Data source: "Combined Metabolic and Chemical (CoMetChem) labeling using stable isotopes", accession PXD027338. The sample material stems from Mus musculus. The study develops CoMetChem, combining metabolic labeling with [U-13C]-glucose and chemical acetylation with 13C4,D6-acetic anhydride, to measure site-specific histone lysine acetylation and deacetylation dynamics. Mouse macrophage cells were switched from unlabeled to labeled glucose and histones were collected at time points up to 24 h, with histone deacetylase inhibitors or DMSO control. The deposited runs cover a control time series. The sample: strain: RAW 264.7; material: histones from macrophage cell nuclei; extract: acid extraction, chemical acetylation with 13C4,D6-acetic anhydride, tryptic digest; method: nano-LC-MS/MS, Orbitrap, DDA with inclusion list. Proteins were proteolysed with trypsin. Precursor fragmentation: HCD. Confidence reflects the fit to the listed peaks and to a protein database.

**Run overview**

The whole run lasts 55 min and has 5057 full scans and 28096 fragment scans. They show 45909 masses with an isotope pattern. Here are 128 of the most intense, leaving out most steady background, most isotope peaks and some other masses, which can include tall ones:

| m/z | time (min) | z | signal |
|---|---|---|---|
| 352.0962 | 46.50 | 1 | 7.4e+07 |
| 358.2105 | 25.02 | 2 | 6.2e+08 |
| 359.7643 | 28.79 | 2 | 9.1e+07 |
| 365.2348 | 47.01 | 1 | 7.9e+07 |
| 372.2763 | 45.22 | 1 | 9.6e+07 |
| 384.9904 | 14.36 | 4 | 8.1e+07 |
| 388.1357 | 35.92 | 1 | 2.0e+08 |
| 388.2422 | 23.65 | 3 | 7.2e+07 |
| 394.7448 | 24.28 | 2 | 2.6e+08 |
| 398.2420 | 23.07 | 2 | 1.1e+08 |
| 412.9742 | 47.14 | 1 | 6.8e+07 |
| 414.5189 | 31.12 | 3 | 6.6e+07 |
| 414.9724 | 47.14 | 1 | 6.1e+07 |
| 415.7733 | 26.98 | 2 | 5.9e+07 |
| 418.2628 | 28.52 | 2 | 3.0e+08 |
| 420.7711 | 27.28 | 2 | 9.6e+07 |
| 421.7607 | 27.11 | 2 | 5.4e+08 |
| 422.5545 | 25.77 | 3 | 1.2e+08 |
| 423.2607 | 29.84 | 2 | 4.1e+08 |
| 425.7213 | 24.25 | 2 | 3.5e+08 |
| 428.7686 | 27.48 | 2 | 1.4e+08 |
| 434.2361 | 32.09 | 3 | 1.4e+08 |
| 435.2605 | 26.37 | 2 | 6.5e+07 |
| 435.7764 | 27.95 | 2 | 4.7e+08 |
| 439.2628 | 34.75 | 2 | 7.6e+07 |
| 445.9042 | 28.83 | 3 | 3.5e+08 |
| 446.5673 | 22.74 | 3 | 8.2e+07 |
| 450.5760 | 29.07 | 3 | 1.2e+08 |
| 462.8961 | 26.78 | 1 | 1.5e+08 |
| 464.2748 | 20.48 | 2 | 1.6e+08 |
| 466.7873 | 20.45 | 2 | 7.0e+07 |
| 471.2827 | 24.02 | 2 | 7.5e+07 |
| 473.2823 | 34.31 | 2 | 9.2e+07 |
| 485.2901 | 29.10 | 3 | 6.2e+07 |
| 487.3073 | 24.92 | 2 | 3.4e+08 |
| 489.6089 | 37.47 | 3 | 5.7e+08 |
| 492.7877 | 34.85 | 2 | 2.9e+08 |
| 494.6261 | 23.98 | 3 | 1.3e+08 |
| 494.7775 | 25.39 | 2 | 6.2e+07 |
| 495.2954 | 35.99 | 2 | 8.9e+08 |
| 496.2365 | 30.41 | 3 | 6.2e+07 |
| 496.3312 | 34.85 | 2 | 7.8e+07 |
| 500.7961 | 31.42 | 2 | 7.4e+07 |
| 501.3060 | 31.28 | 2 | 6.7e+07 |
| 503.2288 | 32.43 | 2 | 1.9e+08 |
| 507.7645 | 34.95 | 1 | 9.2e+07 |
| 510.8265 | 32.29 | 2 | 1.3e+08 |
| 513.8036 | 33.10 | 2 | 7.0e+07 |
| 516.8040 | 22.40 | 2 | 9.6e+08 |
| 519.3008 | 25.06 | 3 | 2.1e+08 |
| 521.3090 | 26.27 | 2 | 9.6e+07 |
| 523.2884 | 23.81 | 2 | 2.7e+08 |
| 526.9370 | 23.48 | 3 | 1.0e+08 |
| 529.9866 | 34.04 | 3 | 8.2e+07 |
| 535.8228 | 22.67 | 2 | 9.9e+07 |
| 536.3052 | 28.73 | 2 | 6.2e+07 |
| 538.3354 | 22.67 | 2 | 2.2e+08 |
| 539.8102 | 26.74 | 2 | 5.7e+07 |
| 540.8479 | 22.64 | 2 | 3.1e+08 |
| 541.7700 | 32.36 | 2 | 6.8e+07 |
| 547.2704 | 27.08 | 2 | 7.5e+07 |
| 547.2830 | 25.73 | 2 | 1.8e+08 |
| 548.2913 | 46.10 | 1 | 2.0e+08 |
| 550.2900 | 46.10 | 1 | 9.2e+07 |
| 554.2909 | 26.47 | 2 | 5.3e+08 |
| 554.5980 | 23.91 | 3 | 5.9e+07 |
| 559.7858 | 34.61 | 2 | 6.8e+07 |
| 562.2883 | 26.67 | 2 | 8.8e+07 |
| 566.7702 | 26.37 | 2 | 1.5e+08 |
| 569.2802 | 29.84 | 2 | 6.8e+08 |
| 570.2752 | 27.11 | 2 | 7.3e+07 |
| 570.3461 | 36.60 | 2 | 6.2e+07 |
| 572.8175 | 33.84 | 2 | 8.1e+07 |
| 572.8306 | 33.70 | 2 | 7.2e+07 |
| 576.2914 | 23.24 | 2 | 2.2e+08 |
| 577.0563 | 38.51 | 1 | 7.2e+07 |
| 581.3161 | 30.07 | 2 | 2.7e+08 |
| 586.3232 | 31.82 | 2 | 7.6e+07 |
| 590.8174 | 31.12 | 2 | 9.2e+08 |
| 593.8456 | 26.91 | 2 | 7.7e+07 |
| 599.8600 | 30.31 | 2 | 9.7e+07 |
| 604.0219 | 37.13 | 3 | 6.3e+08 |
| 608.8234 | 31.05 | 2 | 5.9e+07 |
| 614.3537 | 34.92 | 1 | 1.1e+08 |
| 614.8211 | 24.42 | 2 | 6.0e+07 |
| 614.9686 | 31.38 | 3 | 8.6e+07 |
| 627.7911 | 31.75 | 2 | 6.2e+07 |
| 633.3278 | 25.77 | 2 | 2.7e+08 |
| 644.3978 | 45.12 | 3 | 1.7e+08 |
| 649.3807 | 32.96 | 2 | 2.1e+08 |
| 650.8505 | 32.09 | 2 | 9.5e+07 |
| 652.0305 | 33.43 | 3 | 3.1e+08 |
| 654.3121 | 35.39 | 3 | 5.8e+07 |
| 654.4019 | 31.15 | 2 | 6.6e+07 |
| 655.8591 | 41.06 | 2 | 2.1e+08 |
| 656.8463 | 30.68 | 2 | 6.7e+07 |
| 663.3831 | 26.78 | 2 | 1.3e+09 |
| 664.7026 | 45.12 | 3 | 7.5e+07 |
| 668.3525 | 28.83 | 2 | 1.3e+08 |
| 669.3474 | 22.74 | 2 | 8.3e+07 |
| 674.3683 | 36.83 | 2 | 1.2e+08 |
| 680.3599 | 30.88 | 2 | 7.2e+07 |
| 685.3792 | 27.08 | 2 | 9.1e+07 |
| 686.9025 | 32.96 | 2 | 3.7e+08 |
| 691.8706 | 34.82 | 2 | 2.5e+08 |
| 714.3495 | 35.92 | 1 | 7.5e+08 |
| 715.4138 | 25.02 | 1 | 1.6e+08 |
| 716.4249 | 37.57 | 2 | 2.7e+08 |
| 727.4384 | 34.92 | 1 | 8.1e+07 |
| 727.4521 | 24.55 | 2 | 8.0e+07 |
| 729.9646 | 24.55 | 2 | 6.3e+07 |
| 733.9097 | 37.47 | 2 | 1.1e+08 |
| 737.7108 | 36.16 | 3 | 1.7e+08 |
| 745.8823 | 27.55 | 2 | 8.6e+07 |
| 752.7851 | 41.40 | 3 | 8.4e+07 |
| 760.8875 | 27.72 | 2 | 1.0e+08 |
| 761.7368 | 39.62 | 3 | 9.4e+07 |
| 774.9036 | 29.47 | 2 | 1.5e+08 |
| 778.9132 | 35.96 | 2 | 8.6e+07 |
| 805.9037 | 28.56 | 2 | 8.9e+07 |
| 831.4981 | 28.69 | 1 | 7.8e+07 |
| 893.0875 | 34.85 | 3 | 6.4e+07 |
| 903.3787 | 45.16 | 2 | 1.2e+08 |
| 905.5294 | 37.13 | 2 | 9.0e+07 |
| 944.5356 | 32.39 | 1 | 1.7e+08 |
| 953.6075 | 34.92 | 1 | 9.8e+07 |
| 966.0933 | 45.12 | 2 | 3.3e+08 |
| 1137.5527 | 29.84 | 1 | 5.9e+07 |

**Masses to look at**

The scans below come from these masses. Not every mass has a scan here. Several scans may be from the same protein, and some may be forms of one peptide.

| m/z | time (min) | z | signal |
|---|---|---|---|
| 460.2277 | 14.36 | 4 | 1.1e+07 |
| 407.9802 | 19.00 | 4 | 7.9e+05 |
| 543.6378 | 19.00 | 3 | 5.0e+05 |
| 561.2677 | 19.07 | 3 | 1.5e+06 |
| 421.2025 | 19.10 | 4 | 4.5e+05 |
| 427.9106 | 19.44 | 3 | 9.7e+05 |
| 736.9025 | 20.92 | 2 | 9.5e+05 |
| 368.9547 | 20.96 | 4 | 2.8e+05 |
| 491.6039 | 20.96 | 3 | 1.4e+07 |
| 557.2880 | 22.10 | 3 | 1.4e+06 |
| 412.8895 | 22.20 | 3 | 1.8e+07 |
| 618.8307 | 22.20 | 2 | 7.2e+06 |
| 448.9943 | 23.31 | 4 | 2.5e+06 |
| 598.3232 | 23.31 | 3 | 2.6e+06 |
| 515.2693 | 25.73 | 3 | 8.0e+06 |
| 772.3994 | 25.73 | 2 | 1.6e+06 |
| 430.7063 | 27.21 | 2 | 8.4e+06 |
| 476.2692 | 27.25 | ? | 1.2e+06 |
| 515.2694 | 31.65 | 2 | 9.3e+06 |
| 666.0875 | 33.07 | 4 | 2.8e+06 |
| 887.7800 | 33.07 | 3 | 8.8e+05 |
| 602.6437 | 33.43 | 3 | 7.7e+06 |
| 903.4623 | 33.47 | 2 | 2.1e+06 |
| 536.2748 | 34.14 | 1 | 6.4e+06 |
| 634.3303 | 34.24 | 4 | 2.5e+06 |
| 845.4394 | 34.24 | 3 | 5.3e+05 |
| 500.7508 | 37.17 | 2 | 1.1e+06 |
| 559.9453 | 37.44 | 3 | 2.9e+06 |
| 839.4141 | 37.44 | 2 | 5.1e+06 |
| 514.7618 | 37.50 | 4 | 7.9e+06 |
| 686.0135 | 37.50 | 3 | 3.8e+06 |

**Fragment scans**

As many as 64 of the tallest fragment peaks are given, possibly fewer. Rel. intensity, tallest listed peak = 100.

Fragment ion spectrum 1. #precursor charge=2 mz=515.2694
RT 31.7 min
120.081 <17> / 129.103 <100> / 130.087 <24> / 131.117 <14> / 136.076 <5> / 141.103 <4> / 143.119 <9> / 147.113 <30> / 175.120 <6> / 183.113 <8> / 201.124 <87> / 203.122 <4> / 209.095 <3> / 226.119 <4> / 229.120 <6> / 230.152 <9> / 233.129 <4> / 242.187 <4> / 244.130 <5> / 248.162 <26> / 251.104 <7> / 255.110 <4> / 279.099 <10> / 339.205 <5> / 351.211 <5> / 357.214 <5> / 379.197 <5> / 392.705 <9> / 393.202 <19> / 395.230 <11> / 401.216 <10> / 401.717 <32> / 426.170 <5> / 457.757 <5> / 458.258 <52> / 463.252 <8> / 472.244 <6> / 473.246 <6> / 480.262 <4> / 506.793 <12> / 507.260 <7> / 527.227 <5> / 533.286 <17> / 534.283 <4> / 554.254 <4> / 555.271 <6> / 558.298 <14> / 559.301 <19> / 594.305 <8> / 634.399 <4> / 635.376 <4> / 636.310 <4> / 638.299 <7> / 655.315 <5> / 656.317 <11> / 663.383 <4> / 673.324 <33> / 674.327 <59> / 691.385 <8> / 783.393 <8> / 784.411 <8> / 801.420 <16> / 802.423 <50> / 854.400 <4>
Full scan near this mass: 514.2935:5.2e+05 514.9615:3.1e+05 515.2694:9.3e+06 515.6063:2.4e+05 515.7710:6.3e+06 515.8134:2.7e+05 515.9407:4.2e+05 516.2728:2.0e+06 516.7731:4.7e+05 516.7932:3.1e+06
Peptide call: DLKDYFTK [99%]
Peaks accounted for: 129.103 = y1-H2O | 201.124 = a2 | 673.324 = y5 | 147.113 = y1 | 248.162 = y2 | 130.087 = y1-NH3 | 120.081 = immonium F | 801.420 = y6 | 558.298 = y4 | 395.230 = y3 | 401.216 = y6^2+ | 392.705 = y6-NH3^2+ | 230.152 = y2-H2O | 472.244 = b4 | 229.120 = b2 | 655.315 = y5-H2O | 339.205 = b3-H2O | 136.076 = immonium Y | 426.170 = int. DYF | 357.214 = b3 | 457.757 = y7^2+

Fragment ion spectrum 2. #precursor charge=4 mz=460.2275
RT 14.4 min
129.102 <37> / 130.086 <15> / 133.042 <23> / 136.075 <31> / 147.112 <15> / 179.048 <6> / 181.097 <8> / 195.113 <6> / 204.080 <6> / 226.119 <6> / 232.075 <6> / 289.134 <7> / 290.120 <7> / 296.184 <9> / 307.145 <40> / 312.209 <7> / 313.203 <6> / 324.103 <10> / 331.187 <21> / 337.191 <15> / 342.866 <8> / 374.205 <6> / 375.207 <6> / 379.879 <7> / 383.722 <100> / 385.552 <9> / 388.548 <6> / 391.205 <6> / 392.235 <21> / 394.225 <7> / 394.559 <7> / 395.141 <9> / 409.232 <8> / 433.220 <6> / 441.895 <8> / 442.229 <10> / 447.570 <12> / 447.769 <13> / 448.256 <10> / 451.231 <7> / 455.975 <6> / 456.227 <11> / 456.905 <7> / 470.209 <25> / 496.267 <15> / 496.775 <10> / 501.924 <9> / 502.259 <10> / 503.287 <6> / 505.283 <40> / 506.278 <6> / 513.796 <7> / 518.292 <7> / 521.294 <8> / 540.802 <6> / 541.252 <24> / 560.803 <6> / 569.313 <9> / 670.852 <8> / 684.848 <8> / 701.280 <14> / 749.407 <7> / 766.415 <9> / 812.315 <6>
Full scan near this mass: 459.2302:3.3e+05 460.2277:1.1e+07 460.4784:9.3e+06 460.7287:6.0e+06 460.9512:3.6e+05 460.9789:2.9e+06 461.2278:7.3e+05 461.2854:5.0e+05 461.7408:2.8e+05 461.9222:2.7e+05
Peptide call: RRPQLDKDQC[Carbamidomethyl]AYC[Carbamidomethyl]K [99%]
Peaks accounted for: 383.722 = b6^2+ | 505.283 = b8^2+ | 307.145 = y2 | 129.102 = y1-H2O | 136.075 = immonium Y | 470.209 = y3 | 541.252 = y4 | 133.042 = immonium C(cam) | 130.086 = y1-NH3 | 147.112 = y1 | 337.191 = b8^3+ | 701.280 = y5 | 447.769 = b7^2+ | 456.227 = prec-NH3^4+ isotope | 324.103 = int. YC[Carbamidomethyl] | 496.775 = b8-NH3^2+ | 569.313 = b9^2+ | 296.184 = b2-NH3 | 395.141 = int. C[Carbamidomethyl]AY | 684.848 = b11^2+ | 521.294 = b4-NH3 | 289.134 = y2-H2O | 379.879 = b9^3+ | 290.120 = y2-NH3 | 749.407 = b6-NH3 | 456.905 = b11^3+ | 433.220 = b10^3+ | 560.803 = b9-NH3^2+ | 375.207 = b6-NH3^2+ | 232.075 = int. C[Carbamidomethyl]A | 455.975 = prec-NH3^4+ | 204.080 = int. C[Carbamidomethyl]A-CO | 812.315 = y6-NH3 | 226.119 = int. PQ

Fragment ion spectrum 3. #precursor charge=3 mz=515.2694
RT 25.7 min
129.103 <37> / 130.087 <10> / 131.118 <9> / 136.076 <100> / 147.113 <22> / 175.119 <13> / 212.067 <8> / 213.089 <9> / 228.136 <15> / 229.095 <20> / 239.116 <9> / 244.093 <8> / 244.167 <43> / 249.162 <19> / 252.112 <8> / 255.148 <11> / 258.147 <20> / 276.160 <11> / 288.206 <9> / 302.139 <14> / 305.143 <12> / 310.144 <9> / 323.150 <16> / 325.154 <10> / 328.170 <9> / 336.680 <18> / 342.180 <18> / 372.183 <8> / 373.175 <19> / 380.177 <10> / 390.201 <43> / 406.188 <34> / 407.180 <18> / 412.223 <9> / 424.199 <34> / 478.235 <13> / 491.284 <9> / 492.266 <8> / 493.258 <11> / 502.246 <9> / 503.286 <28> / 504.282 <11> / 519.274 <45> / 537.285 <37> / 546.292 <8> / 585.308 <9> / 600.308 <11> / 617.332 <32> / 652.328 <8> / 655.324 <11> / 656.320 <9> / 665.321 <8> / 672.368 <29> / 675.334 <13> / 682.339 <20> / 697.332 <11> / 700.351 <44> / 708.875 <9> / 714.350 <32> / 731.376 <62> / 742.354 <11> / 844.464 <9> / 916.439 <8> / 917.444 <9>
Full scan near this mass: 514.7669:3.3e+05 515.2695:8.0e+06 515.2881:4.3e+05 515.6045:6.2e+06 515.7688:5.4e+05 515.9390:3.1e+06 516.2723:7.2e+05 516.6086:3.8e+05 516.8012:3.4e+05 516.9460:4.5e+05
Peptide call: ANHTIYINNLNEK [99%]
Peaks accounted for: 136.076 = immonium Y | 731.376 = y6 | 519.274 = b5-H2O | 700.351 = b6 | 390.201 = y3 | 129.103 = y1-H2O | 537.285 = b5 | 424.199 = b4 | 406.188 = b4-H2O | 617.332 = y5 | 714.350 = y6-NH3 | 503.286 = y4 | 147.113 = y1 | 229.095 = int. NN | 258.147 = y2-H2O | 682.339 = b6-H2O | 373.175 = y3-NH3 | 342.180 = int. INN | 323.150 = b3 | 228.136 = int. IN | 305.143 = b3-H2O | 600.308 = y5-NH3 | 276.160 = y2 | 130.087 = y1-NH3 | 844.464 = y7 | 239.116 = int. HT | 252.112 = int. NH | 244.093 = int. NE

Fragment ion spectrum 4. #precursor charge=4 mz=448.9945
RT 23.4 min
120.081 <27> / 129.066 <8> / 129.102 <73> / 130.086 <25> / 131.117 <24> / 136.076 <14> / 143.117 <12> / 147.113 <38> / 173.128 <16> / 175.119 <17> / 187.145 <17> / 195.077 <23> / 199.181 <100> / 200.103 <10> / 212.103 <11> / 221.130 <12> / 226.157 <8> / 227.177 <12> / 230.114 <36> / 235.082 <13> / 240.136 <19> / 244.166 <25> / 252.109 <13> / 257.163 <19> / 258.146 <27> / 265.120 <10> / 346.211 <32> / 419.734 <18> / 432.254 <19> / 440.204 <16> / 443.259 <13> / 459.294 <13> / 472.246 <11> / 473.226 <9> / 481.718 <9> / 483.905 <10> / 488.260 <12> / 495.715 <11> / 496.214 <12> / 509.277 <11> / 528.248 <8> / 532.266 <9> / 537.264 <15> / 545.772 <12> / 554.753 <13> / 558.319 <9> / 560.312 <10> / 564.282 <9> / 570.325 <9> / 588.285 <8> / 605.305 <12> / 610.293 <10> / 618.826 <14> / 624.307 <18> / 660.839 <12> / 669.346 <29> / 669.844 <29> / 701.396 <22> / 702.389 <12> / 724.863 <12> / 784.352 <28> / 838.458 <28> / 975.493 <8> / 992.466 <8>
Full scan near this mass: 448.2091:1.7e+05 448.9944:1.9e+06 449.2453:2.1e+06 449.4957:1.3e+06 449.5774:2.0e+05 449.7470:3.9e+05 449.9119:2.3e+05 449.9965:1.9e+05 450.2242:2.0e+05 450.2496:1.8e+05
Peptide call: LITQTFNHHNQLAQK [99%]
Peaks accounted for: 199.181 = a2 | 129.102 = y1-H2O | 147.113 = y1 | 346.211 = y3 | 669.844 = y11^2+ isotope | 669.346 = y11^2+ | 838.458 = y7 | 258.146 = y2-NH3 | 120.081 = immonium F | 130.086 = y1-NH3 | 701.396 = y6 | 257.163 = y2-H2O | 419.734 = y7^2+ | 618.826 = y10^2+ | 459.294 = y4 | 660.839 = y11-NH3^2+ | 488.260 = y8^2+ | 227.177 = b2 | 724.863 = y12-NH3^2+ | 610.293 = y10-NH3^2+ | 570.325 = y5-NH3

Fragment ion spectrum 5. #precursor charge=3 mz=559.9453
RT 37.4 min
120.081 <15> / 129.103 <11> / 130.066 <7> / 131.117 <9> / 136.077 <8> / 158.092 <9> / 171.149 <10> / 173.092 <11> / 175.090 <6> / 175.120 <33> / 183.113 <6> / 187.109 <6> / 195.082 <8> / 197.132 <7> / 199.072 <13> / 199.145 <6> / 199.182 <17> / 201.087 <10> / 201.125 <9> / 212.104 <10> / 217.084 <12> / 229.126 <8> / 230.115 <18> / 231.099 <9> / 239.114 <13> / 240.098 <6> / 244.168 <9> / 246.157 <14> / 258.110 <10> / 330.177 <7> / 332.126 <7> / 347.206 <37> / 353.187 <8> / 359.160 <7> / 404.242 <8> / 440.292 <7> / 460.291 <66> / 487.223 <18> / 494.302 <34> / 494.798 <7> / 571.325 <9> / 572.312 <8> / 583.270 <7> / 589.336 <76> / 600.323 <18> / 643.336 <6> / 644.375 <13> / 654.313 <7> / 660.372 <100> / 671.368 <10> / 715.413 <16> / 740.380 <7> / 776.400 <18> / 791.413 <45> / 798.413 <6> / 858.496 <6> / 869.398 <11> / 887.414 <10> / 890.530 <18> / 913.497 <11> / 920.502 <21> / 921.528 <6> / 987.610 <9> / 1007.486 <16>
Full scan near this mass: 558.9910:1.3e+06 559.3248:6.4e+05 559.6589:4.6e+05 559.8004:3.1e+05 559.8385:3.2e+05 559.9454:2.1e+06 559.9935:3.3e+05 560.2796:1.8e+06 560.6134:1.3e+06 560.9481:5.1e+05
Peptide call: TQEQLASEMAELTAR [99%]
Peaks accounted for: 660.372 = y6 | 589.336 = y5 | 460.291 = y4 | 791.413 = y7 | 347.206 = y3 | 175.120 = y1 | 487.223 = b4 | 230.115 = b2 | 1007.486 = y9 | 246.157 = y2 | 199.072 = int. SE-H2O | 217.084 = int. SE | 869.398 = b8-H2O | 173.092 = int. TA | 212.104 = b2-H2O | 887.414 = b8 | 201.087 = int. AE | 258.110 = int. QE | 158.092 = y1-NH3 | 571.325 = y5-H2O | 229.126 = y2-NH3 | 572.312 = y5-NH3 | 654.313 = b6-NH3 | 583.270 = b5-NH3 | 359.160 = b3 | 330.177 = y3-NH3 | 643.336 = y6-NH3 | 240.098 = int. QE-H2O

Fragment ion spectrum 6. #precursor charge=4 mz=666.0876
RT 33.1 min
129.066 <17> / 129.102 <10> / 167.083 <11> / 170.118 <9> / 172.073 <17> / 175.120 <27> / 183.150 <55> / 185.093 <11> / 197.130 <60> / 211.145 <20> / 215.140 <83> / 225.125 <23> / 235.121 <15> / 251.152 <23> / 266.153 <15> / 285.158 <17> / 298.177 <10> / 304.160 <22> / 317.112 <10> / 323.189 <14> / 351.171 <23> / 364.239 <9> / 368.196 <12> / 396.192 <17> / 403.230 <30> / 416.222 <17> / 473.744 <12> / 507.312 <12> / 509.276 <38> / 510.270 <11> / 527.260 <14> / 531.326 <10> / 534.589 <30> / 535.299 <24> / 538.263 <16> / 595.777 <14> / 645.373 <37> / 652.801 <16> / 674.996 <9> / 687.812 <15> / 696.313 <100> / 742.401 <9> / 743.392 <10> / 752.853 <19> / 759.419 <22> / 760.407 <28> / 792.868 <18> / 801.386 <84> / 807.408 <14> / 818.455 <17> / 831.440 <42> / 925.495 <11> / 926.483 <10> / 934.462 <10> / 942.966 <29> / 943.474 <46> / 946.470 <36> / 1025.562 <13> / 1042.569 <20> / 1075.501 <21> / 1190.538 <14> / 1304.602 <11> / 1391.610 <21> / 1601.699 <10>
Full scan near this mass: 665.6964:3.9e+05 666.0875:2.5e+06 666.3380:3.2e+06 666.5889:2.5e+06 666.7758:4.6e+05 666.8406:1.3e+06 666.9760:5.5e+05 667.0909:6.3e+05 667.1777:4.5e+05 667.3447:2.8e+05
Peptide call: EIGNLLHPSVPISNDEDADNKVER [99%]
Peaks accounted for: 696.313 = y12^2+ | 801.386 = y14^2+ | 215.140 = a2 | 197.130 = int. VP | 183.150 = int. PI-CO | 943.474 = y17^2+ isotope | 831.440 = y7 | 509.276 = b5-H2O | 645.373 = y5 | 946.470 = y8 | 403.230 = y3 | 534.589 = y14^3+ | 942.966 = y17^2+ | 760.407 = y6 | 175.120 = y1 | 251.152 = int. LH | 225.125 = b2-H2O | 759.419 = b7-H2O | 304.160 = y2 | 1075.501 = y9 | 1391.610 = y12 | 1042.569 = b10-H2O | 211.145 = int. PI | 752.853 = y13^2+ | 792.868 = y14-NH3^2+ | 416.222 = y7^2+ | 396.192 = b4-H2O | 172.073 = int. GN | 285.158 = int. IGN | 652.801 = y11^2+ | 538.263 = y9^2+ | 235.121 = int. HP | 1190.538 = y10 | 595.777 = y10^2+ | 323.189 = y5^2+ | 473.744 = y8^2+ | 1304.602 = y11 | 167.083 = int. PS-H2O | 185.093 = int. PS | 298.177 = int. PIS | 317.112 = int. SND | 531.326 = y4 | 934.462 = y17-NH3^2+ | 742.401 = y6-H2O | 364.239 = int. LLH

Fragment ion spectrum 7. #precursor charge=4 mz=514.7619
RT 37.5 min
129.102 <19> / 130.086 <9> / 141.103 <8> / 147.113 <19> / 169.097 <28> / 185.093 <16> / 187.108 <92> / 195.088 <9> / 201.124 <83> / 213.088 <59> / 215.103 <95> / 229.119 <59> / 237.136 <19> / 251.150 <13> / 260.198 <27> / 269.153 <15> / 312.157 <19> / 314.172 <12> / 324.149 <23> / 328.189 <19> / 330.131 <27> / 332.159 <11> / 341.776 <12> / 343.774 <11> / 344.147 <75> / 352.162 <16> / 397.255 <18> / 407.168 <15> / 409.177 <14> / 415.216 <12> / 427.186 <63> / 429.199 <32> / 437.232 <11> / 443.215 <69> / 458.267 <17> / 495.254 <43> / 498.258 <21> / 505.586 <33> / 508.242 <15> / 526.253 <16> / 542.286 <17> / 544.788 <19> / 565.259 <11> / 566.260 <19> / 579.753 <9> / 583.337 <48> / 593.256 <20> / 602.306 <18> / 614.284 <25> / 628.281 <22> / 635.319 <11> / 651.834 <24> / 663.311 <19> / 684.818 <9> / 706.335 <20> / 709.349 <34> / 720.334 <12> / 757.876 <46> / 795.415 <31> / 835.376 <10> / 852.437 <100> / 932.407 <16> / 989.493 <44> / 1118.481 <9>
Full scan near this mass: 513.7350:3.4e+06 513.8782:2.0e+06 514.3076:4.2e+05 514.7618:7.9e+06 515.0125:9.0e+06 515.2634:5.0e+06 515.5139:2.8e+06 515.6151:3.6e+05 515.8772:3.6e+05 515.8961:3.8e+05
Peptide call: VDIDVPDVDVHGPDWHLK [99%]
Peaks accounted for: 852.437 = y7 | 215.103 = b2 | 187.108 = a2 | 201.124 = int. DI-CO | 344.147 = int. DID | 443.215 = b4 | 427.186 = int. DVPD | 229.119 = int. DI | 213.088 = int. PD | 583.337 = y4 | 757.876 = y13^2+ | 989.493 = y8 | 495.254 = y8^2+ | 709.349 = y12^2+ | 505.586 = y13^3+ | 429.199 = int. DVDV | 795.415 = y6 | 330.131 = int. DVD | 260.198 = y2 | 651.834 = y11^2+ | 324.149 = int. WH | 544.788 = y9^2+ | 129.102 = y1-H2O | 328.189 = b3 | 312.157 = int. DVP | 237.136 = int. VH | 147.113 = y1 | 663.311 = int. PDVDVH | 602.306 = y10^2+ | 397.255 = y3 | 542.286 = b5 | 185.093 = int. PD-CO | 352.162 = int. DVH | 526.253 = int. PDVDV | 407.168 = int. HGPD | 251.150 = int. HL | 314.172 = int. VDV | 437.232 = int. WHL | 130.086 = y1-NH3 | 195.088 = int. HG

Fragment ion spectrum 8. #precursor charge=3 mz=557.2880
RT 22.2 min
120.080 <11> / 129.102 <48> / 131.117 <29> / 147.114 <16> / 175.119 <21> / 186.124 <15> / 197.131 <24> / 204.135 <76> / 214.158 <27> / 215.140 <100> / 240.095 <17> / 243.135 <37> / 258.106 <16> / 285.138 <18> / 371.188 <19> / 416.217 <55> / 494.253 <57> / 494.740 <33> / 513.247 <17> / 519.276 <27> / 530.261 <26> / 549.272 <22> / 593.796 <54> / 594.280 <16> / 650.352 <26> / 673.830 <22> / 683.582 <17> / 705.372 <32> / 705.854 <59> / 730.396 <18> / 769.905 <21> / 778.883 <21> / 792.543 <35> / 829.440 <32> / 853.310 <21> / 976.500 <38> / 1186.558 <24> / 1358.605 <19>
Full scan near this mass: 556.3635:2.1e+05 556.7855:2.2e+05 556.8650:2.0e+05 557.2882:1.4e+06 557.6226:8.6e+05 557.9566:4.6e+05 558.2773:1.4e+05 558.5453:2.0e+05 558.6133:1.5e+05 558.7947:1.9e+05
Peptide call: LEQIAEEQKANPDGK [99%]
Peaks accounted for: 215.140 = a2 | 204.135 = y2 | 705.854 = y13-NH3^2+ | 416.217 = y4 | 593.796 = y11^2+ | 129.102 = y1-H2O | 243.135 = b2 | 530.261 = y5 | 549.272 = y10-H2O^2+ | 778.883 = y14^2+ | 371.188 = b3 | 147.114 = y1 | 186.124 = y2-H2O

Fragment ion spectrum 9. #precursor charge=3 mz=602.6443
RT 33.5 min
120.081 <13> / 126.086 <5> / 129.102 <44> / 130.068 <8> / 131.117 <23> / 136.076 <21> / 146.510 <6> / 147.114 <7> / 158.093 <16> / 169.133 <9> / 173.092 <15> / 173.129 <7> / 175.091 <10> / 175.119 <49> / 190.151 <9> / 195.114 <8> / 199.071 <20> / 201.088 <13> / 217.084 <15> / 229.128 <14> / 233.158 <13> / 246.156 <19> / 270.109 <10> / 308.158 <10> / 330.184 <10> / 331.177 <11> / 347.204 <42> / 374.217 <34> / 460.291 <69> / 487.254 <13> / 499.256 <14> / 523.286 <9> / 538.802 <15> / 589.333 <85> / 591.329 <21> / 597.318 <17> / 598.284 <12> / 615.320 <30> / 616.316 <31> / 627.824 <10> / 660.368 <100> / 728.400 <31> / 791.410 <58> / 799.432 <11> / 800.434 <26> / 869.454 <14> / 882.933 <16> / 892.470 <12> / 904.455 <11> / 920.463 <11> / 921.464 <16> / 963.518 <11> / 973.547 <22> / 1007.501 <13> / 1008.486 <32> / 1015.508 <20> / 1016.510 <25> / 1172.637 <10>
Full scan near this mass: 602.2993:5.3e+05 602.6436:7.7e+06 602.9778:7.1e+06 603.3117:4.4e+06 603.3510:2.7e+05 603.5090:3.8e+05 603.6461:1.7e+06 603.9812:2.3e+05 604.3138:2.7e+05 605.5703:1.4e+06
Compared with scan 5, this peptide measures about 128.10 Da heavier. Shared peaks include that scan's y1, y2, y3, y4, y5, y6, y7 and y9. Moved by the same mass: scan 5's b3 to 487.254 (b4 here), b4 to 615.320 (b5 here), b8 to 1015.508 (b9 here).
Peptide call: KTQEQLASEMAELTAR [99%]
Peaks accounted for: 660.368 = y6 | 589.333 = y5 | 460.291 = y4 | 791.410 = y7 | 175.119 = y1 | 347.204 = y3 | 728.400 = b6 | 615.320 = b5 | 1016.510 = b9 isotope | 199.071 = int. SE-H2O | 1015.508 = b9 | 246.156 = y2 | 158.093 = y1-NH3 | 217.084 = int. SE | 173.092 = int. TA | 869.454 = b8-NH3 | 229.128 = y2-NH3 | 499.256 = b9-H2O^2+ | 1007.501 = y9 | 487.254 = b4 | 201.088 = int. AE | 598.284 = b5-NH3 | 799.432 = b7 | 920.463 = y8 | 308.158 = b5^2+

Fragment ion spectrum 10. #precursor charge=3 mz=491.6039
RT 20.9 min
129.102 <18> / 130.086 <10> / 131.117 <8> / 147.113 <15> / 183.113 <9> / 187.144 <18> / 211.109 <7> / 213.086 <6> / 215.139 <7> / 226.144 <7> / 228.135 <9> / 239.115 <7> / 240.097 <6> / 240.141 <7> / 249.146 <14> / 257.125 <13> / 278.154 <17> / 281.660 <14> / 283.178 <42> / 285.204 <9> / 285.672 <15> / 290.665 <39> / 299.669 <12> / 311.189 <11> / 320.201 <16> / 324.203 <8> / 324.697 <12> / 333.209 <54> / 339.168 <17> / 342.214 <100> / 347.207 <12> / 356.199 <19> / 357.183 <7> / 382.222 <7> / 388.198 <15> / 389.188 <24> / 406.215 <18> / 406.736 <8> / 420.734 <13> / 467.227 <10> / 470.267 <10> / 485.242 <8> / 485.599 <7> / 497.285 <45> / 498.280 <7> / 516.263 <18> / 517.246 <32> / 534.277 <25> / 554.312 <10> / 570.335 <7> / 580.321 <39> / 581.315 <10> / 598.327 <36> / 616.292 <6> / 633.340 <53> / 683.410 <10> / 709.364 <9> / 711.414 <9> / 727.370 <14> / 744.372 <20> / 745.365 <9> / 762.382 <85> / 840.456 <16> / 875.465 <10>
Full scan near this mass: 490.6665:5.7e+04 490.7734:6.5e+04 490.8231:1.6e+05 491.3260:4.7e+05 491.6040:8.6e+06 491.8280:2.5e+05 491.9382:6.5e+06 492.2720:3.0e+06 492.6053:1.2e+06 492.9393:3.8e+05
Peptide call: RKPDTIEVQQMK [99%]
Peaks accounted for: 762.382 = y6 | 633.340 = y5 | 497.285 = b4 | 290.665 = b5-H2O^2+ | 580.321 = b5-H2O | 598.327 = b5 | 517.246 = y4-NH3 | 534.277 = y4 | 389.188 = y3-NH3 | 744.372 = y6-H2O | 187.144 = int. TI-CO | 516.263 = y4-H2O | 129.102 = y1-H2O | 406.215 = y3 | 278.154 = y2 | 840.456 = b7 | 147.113 = y1 | 249.146 = b4^2+ | 257.125 = int. QQ | 420.734 = b7^2+ | 347.207 = b6-H2O^2+ | 299.669 = b5^2+ | 130.086 = y1-NH3 | 875.465 = y7 | 470.267 = b8^2+ | 745.365 = y6-NH3 | 228.135 = int. VQ | 285.204 = b2 | 711.414 = b6 | 570.335 = a5 | 485.599 = prec-H2O^3+ | 240.141 = b4-H2O^2+ | 215.139 = int. TI | 213.086 = int. PD

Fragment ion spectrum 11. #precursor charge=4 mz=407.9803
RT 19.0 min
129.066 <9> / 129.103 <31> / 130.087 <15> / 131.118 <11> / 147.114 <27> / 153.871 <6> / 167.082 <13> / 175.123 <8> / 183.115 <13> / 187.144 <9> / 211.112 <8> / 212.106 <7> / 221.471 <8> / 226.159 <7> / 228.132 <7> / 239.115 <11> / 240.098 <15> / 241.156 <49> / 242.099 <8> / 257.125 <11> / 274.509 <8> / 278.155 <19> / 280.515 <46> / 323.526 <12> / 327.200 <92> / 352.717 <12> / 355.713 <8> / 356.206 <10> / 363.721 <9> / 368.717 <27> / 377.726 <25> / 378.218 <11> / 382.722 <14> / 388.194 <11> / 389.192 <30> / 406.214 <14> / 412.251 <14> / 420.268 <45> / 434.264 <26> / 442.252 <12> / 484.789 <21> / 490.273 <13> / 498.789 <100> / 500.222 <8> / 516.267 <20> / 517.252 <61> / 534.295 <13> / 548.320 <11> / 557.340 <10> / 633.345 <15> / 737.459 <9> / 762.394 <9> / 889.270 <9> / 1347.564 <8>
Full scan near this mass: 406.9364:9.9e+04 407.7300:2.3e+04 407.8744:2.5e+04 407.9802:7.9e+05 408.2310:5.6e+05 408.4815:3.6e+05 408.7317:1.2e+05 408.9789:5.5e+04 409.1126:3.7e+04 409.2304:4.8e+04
Compared with scan 10, the neutral mass is about 156.10 Da heavier. Shared peaks include scan 10's y1, y2, y3, y5 and y6. Moved by the same mass, divided by the ion's charge: that scan's b4^2+ to 327.200 (b5^2+ here), b5^2+ to 377.726 (b6^2+ here), b7^2+ to 498.789 (b8^2+ here), b8^2+ to 548.320 (b9^2+ here).
Peptide call: RRKPDTIEVQQMK [99%]
Peaks accounted for: 498.789 = b8^2+ | 327.200 = b5^2+ | 517.252 = y4-NH3 | 129.103 = y1-H2O | 389.192 = y3-NH3 | 147.114 = y1 | 368.717 = b6-H2O^2+ | 434.264 = b7^2+ | 377.726 = b6^2+ | 516.267 = y4-H2O | 278.155 = y2 | 130.087 = y1-NH3 | 633.345 = y5 | 406.214 = y3 | 490.273 = b8-NH3^2+ | 257.125 = int. QQ | 548.320 = b9^2+ | 762.394 = y6 | 226.159 = int. KP

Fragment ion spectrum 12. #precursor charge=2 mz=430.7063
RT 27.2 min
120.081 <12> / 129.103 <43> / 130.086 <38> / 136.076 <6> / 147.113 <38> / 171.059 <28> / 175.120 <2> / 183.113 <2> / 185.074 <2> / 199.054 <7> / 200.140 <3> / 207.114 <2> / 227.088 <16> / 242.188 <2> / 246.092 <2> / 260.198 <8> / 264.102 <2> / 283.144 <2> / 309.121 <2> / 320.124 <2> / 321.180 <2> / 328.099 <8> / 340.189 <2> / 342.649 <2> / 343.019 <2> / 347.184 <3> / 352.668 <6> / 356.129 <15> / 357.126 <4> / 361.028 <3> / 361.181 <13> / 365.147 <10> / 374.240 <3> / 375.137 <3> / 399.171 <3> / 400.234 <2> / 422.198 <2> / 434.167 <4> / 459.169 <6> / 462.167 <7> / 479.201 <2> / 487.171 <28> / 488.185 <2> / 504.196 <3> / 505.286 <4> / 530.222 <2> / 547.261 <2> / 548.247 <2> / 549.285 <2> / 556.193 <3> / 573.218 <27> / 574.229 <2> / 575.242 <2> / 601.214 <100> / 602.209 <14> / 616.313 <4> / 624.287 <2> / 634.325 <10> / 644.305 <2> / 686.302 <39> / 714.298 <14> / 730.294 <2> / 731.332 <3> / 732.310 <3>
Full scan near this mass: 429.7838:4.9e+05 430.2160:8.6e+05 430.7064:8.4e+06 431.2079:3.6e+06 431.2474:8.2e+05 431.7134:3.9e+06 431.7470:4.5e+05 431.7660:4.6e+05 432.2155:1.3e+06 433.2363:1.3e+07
Peptide call: no reliable match

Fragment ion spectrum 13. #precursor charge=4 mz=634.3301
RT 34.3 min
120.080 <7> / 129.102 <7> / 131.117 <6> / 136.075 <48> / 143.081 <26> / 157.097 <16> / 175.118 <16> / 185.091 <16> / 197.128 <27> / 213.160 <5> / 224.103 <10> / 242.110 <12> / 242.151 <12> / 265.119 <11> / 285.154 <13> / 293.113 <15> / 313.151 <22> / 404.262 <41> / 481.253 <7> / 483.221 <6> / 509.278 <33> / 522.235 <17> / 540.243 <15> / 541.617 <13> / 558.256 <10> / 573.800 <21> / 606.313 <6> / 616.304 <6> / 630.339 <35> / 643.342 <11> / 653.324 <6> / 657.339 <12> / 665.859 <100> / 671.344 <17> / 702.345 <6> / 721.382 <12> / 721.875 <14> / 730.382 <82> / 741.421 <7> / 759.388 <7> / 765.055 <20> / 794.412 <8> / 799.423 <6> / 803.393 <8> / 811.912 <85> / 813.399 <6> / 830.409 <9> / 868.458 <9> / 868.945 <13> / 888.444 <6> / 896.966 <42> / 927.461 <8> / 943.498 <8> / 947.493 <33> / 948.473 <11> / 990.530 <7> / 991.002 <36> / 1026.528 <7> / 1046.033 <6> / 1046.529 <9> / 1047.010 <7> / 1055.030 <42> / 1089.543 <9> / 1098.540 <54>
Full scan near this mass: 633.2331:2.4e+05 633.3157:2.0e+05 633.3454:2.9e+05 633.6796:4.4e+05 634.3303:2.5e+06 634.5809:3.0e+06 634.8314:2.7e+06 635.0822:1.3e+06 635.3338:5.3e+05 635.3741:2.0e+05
Peptide call: AAVPSGASTGIYEALELRDNDKTR [99%]
Peaks accounted for: 665.859 = y11^2+ | 811.912 = y13^2+ | 730.382 = y12^2+ | 1098.540 = y20^2+ | 136.075 = immonium Y | 896.966 = y15^2+ | 1055.030 = y19^2+ | 404.262 = y3 | 991.002 = y17^2+ | 630.339 = y10^2+ | 947.493 = y16^2+ | 509.278 = y8^2+ | 197.128 = int. VP | 143.081 = b2 | 313.151 = int. PSGA | 573.800 = y9^2+ | 765.055 = y21^3+ | 157.097 = int. PS-CO | 175.118 = y1 | 185.091 = int. PS | 293.113 = int. YE | 721.875 = y12-NH3^2+ | 541.617 = y13^3+ | 721.382 = y12-H2O^2+ | 242.151 = b3 | 657.339 = y11-NH3^2+ | 265.119 = int. YE-CO | 1089.543 = y20-H2O^2+ | 868.458 = y14^2+ | 1046.529 = y19-NH3^2+ | 803.393 = y13-NH3^2+ | 1026.528 = y18^2+ | 888.444 = y15-NH3^2+ | 1046.033 = y19-H2O^2+ | 616.304 = y5-NH3

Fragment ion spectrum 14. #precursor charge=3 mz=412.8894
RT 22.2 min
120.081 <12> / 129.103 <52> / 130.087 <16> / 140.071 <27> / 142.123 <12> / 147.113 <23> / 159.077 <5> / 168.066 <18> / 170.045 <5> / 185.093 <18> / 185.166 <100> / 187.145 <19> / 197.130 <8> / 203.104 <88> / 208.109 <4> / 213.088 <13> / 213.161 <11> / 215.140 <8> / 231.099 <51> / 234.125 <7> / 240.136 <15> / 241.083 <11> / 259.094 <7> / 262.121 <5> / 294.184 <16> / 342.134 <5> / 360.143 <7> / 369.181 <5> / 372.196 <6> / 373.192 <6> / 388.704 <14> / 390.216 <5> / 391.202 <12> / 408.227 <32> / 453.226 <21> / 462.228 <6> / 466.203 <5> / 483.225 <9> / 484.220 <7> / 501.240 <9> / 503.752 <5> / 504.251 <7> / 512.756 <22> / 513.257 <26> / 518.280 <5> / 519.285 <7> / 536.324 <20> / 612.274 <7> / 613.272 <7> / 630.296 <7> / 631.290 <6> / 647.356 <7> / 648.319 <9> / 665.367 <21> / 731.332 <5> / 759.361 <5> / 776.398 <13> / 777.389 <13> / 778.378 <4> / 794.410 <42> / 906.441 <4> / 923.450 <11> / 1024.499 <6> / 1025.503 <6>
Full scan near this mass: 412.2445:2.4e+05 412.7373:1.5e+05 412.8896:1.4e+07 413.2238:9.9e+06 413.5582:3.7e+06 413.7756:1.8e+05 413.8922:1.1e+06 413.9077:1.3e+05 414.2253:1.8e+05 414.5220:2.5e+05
Peptide call: VITEEEKNFK [99%]
Peaks accounted for: 185.166 = a2 | 203.104 = int. TE-CO | 129.103 = y1-H2O | 231.099 = int. TE | 794.410 = y6 | 408.227 = y3 | 513.257 = y8^2+ isotope | 147.113 = y1 | 512.756 = y8^2+ | 665.367 = y5 | 453.226 = y7-H2O^2+ | 536.324 = y4 | 187.145 = int. IT-CO | 294.184 = y2 | 130.087 = y1-NH3 | 388.704 = y6-H2O^2+ | 777.389 = y6-NH3 | 213.088 = int. TE-H2O | 776.398 = y6-H2O | 391.202 = y3-NH3 | 120.081 = immonium F | 923.450 = y7 | 241.083 = int. EE-H2O | 213.161 = b2 | 215.140 = int. IT | 197.130 = int. IT-H2O | 259.094 = int. EE | 234.125 = int. NF-CO | 647.356 = y5-H2O | 360.143 = int. TEE | 462.228 = y7^2+ | 1025.503 = y8 isotope | 1024.499 = y8 | 503.752 = y8-H2O^2+ | 262.121 = int. NF | 390.216 = y3-H2O | 342.134 = int. TEE-H2O

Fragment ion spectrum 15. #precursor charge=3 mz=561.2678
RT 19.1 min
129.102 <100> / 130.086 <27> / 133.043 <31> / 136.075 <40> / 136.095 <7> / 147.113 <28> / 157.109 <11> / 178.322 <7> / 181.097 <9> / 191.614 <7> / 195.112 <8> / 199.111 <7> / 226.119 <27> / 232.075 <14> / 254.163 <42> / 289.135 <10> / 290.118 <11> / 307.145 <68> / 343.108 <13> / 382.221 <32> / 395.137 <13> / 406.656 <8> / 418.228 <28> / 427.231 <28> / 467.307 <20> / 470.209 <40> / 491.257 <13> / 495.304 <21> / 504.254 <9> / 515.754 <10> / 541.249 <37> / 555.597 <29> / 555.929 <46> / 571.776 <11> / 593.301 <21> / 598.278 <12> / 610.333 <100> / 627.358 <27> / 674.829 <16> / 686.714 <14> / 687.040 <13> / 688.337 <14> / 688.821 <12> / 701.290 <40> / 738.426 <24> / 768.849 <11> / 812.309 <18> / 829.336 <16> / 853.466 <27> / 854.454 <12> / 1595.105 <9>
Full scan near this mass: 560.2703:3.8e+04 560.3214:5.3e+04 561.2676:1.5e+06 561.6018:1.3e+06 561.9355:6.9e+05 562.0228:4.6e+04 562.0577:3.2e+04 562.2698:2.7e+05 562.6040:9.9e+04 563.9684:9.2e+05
Compared with scan 2, this peptide measures about 156.10 Da lighter. The peaks in common include that scan's y1, y2, y3 and y4. Shifted by that mass, divided by the ion's charge: scan 2's b8^2+ to 427.231 (b7^2+ here), b9^2+ to 491.257 (b8^2+ here).
Peptide call: RPQLDKDQC[Carbamidomethyl]AYC[Carbamidomethyl]K [99%]
Peaks accounted for: 610.333 = b5 | 129.102 = y1-H2O | 307.145 = y2 | 555.929 = prec-NH3^3+ isotope | 254.163 = b2 | 136.075 = immonium Y | 470.209 = y3 | 541.249 = y4 | 382.221 = b3 | 133.043 = immonium C(cam) | 555.597 = prec-NH3^3+ | 147.113 = y1 | 427.231 = b7^2+ | 418.228 = b7-H2O^2+ | 130.086 = y1-NH3 | 226.119 = int. PQ | 853.466 = b7 | 738.426 = b6 | 593.301 = b5-NH3 | 495.304 = b4 | 467.307 = a4 | 812.309 = y6-NH3 | 829.336 = y6 | 688.337 = b11^2+ | 232.075 = int. C[Carbamidomethyl]A | 491.257 = b8^2+ | 395.137 = int. C[Carbamidomethyl]AY | 598.278 = b10-NH3^2+ | 290.118 = y2-NH3 | 289.135 = y2-H2O | 406.656 = y6-NH3^2+ | 191.614 = b3^2+

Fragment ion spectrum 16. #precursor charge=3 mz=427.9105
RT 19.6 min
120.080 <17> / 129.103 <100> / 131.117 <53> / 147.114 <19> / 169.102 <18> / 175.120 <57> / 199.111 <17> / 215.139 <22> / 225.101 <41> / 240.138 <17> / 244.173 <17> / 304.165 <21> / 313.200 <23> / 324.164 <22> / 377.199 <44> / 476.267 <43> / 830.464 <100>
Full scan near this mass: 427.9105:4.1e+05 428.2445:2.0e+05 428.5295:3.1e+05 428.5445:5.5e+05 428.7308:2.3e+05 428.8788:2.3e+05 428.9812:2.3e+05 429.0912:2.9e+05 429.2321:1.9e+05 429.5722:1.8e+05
Peptide call: VSHKPSGLVMAR [90%]
Peaks accounted for: 830.464 = y8 | 175.120 = y1 | 377.199 = y3 | 476.267 = y4 | 225.101 = int. SH

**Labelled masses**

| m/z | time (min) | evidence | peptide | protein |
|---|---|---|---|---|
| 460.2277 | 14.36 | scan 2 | RRPQLDKDQC[Carbamidomethyl]AYC[Carbamidomethyl]K | Gag-Pol polyprotein (A0A7S8ZXC7) |
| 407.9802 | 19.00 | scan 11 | RRKPDTIEVQQMK | Msn (or a close relative) |
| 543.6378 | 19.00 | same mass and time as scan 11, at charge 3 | RRKPDTIEVQQMK | Msn (or a close relative) |
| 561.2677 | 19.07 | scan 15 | RPQLDKDQC[Carbamidomethyl]AYC[Carbamidomethyl]K | Gag-Pol polyprotein (A0A7S8ZXC7) |
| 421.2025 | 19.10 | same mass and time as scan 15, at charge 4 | RPQLDKDQC[Carbamidomethyl]AYC[Carbamidomethyl]K | Gag-Pol polyprotein (A0A7S8ZXC7) |
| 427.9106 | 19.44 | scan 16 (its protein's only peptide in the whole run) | VSHKPSGLVMAR | Map2k1 (rests on one peptide) |
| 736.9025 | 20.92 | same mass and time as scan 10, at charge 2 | RKPDTIEVQQMK | Msn (or a close relative) |
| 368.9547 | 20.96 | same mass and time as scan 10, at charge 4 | RKPDTIEVQQMK | Msn (or a close relative) |
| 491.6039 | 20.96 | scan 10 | RKPDTIEVQQMK | Msn (or a close relative) |
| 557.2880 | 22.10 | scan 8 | LEQIAEEQKANPDGK | Raly |
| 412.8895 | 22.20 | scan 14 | VITEEEKNFK | Rpl13 |
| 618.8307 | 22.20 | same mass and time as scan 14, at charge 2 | VITEEEKNFK | Rpl13 |
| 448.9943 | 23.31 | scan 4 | LITQTFNHHNQLAQK | Nudc |
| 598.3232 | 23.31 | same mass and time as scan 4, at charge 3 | LITQTFNHHNQLAQK | Nudc |
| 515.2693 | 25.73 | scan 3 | ANHTIYINNLNEK | Snrpa |
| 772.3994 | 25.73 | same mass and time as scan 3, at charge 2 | ANHTIYINNLNEK | Snrpa |
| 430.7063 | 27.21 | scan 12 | unlabelled | - |
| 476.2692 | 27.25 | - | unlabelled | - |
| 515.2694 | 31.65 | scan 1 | DLKDYFTK | Hnrnpab |
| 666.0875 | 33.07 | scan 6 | EIGNLLHPSVPISNDEDADNKVER | Sars1 |
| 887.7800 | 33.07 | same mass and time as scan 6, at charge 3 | EIGNLLHPSVPISNDEDADNKVER | Sars1 |
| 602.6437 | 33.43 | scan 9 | KTQEQLASEMAELTAR | Msn |
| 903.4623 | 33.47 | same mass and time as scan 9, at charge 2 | KTQEQLASEMAELTAR | Msn |
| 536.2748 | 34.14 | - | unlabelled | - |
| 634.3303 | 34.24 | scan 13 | AAVPSGASTGIYEALELRDNDKTR | Eno1 |
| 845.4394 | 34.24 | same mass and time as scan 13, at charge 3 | AAVPSGASTGIYEALELRDNDKTR | Eno1 |
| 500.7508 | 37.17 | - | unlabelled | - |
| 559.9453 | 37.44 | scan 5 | TQEQLASEMAELTAR | Msn |
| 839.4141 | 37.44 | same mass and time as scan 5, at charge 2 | TQEQLASEMAELTAR | Msn |
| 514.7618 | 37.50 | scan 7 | VDIDVPDVDVHGPDWHLK | Ahnak |
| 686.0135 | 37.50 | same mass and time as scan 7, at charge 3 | VDIDVPDVDVHGPDWHLK | Ahnak |

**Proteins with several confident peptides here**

- Scans 2 and 15: 2 peptides of Gag-Pol polyprotein (A0A7S8ZXC7). These scans cover residues 494-507 of its 1734 residues.
- Scans 5, 9, 10 and 11: 4 peptides of Moesin (Msn, P26041). These scans cover residues 294-306 and 412-427 of its 577 residues. 2 of the peptides could also come from a close relative.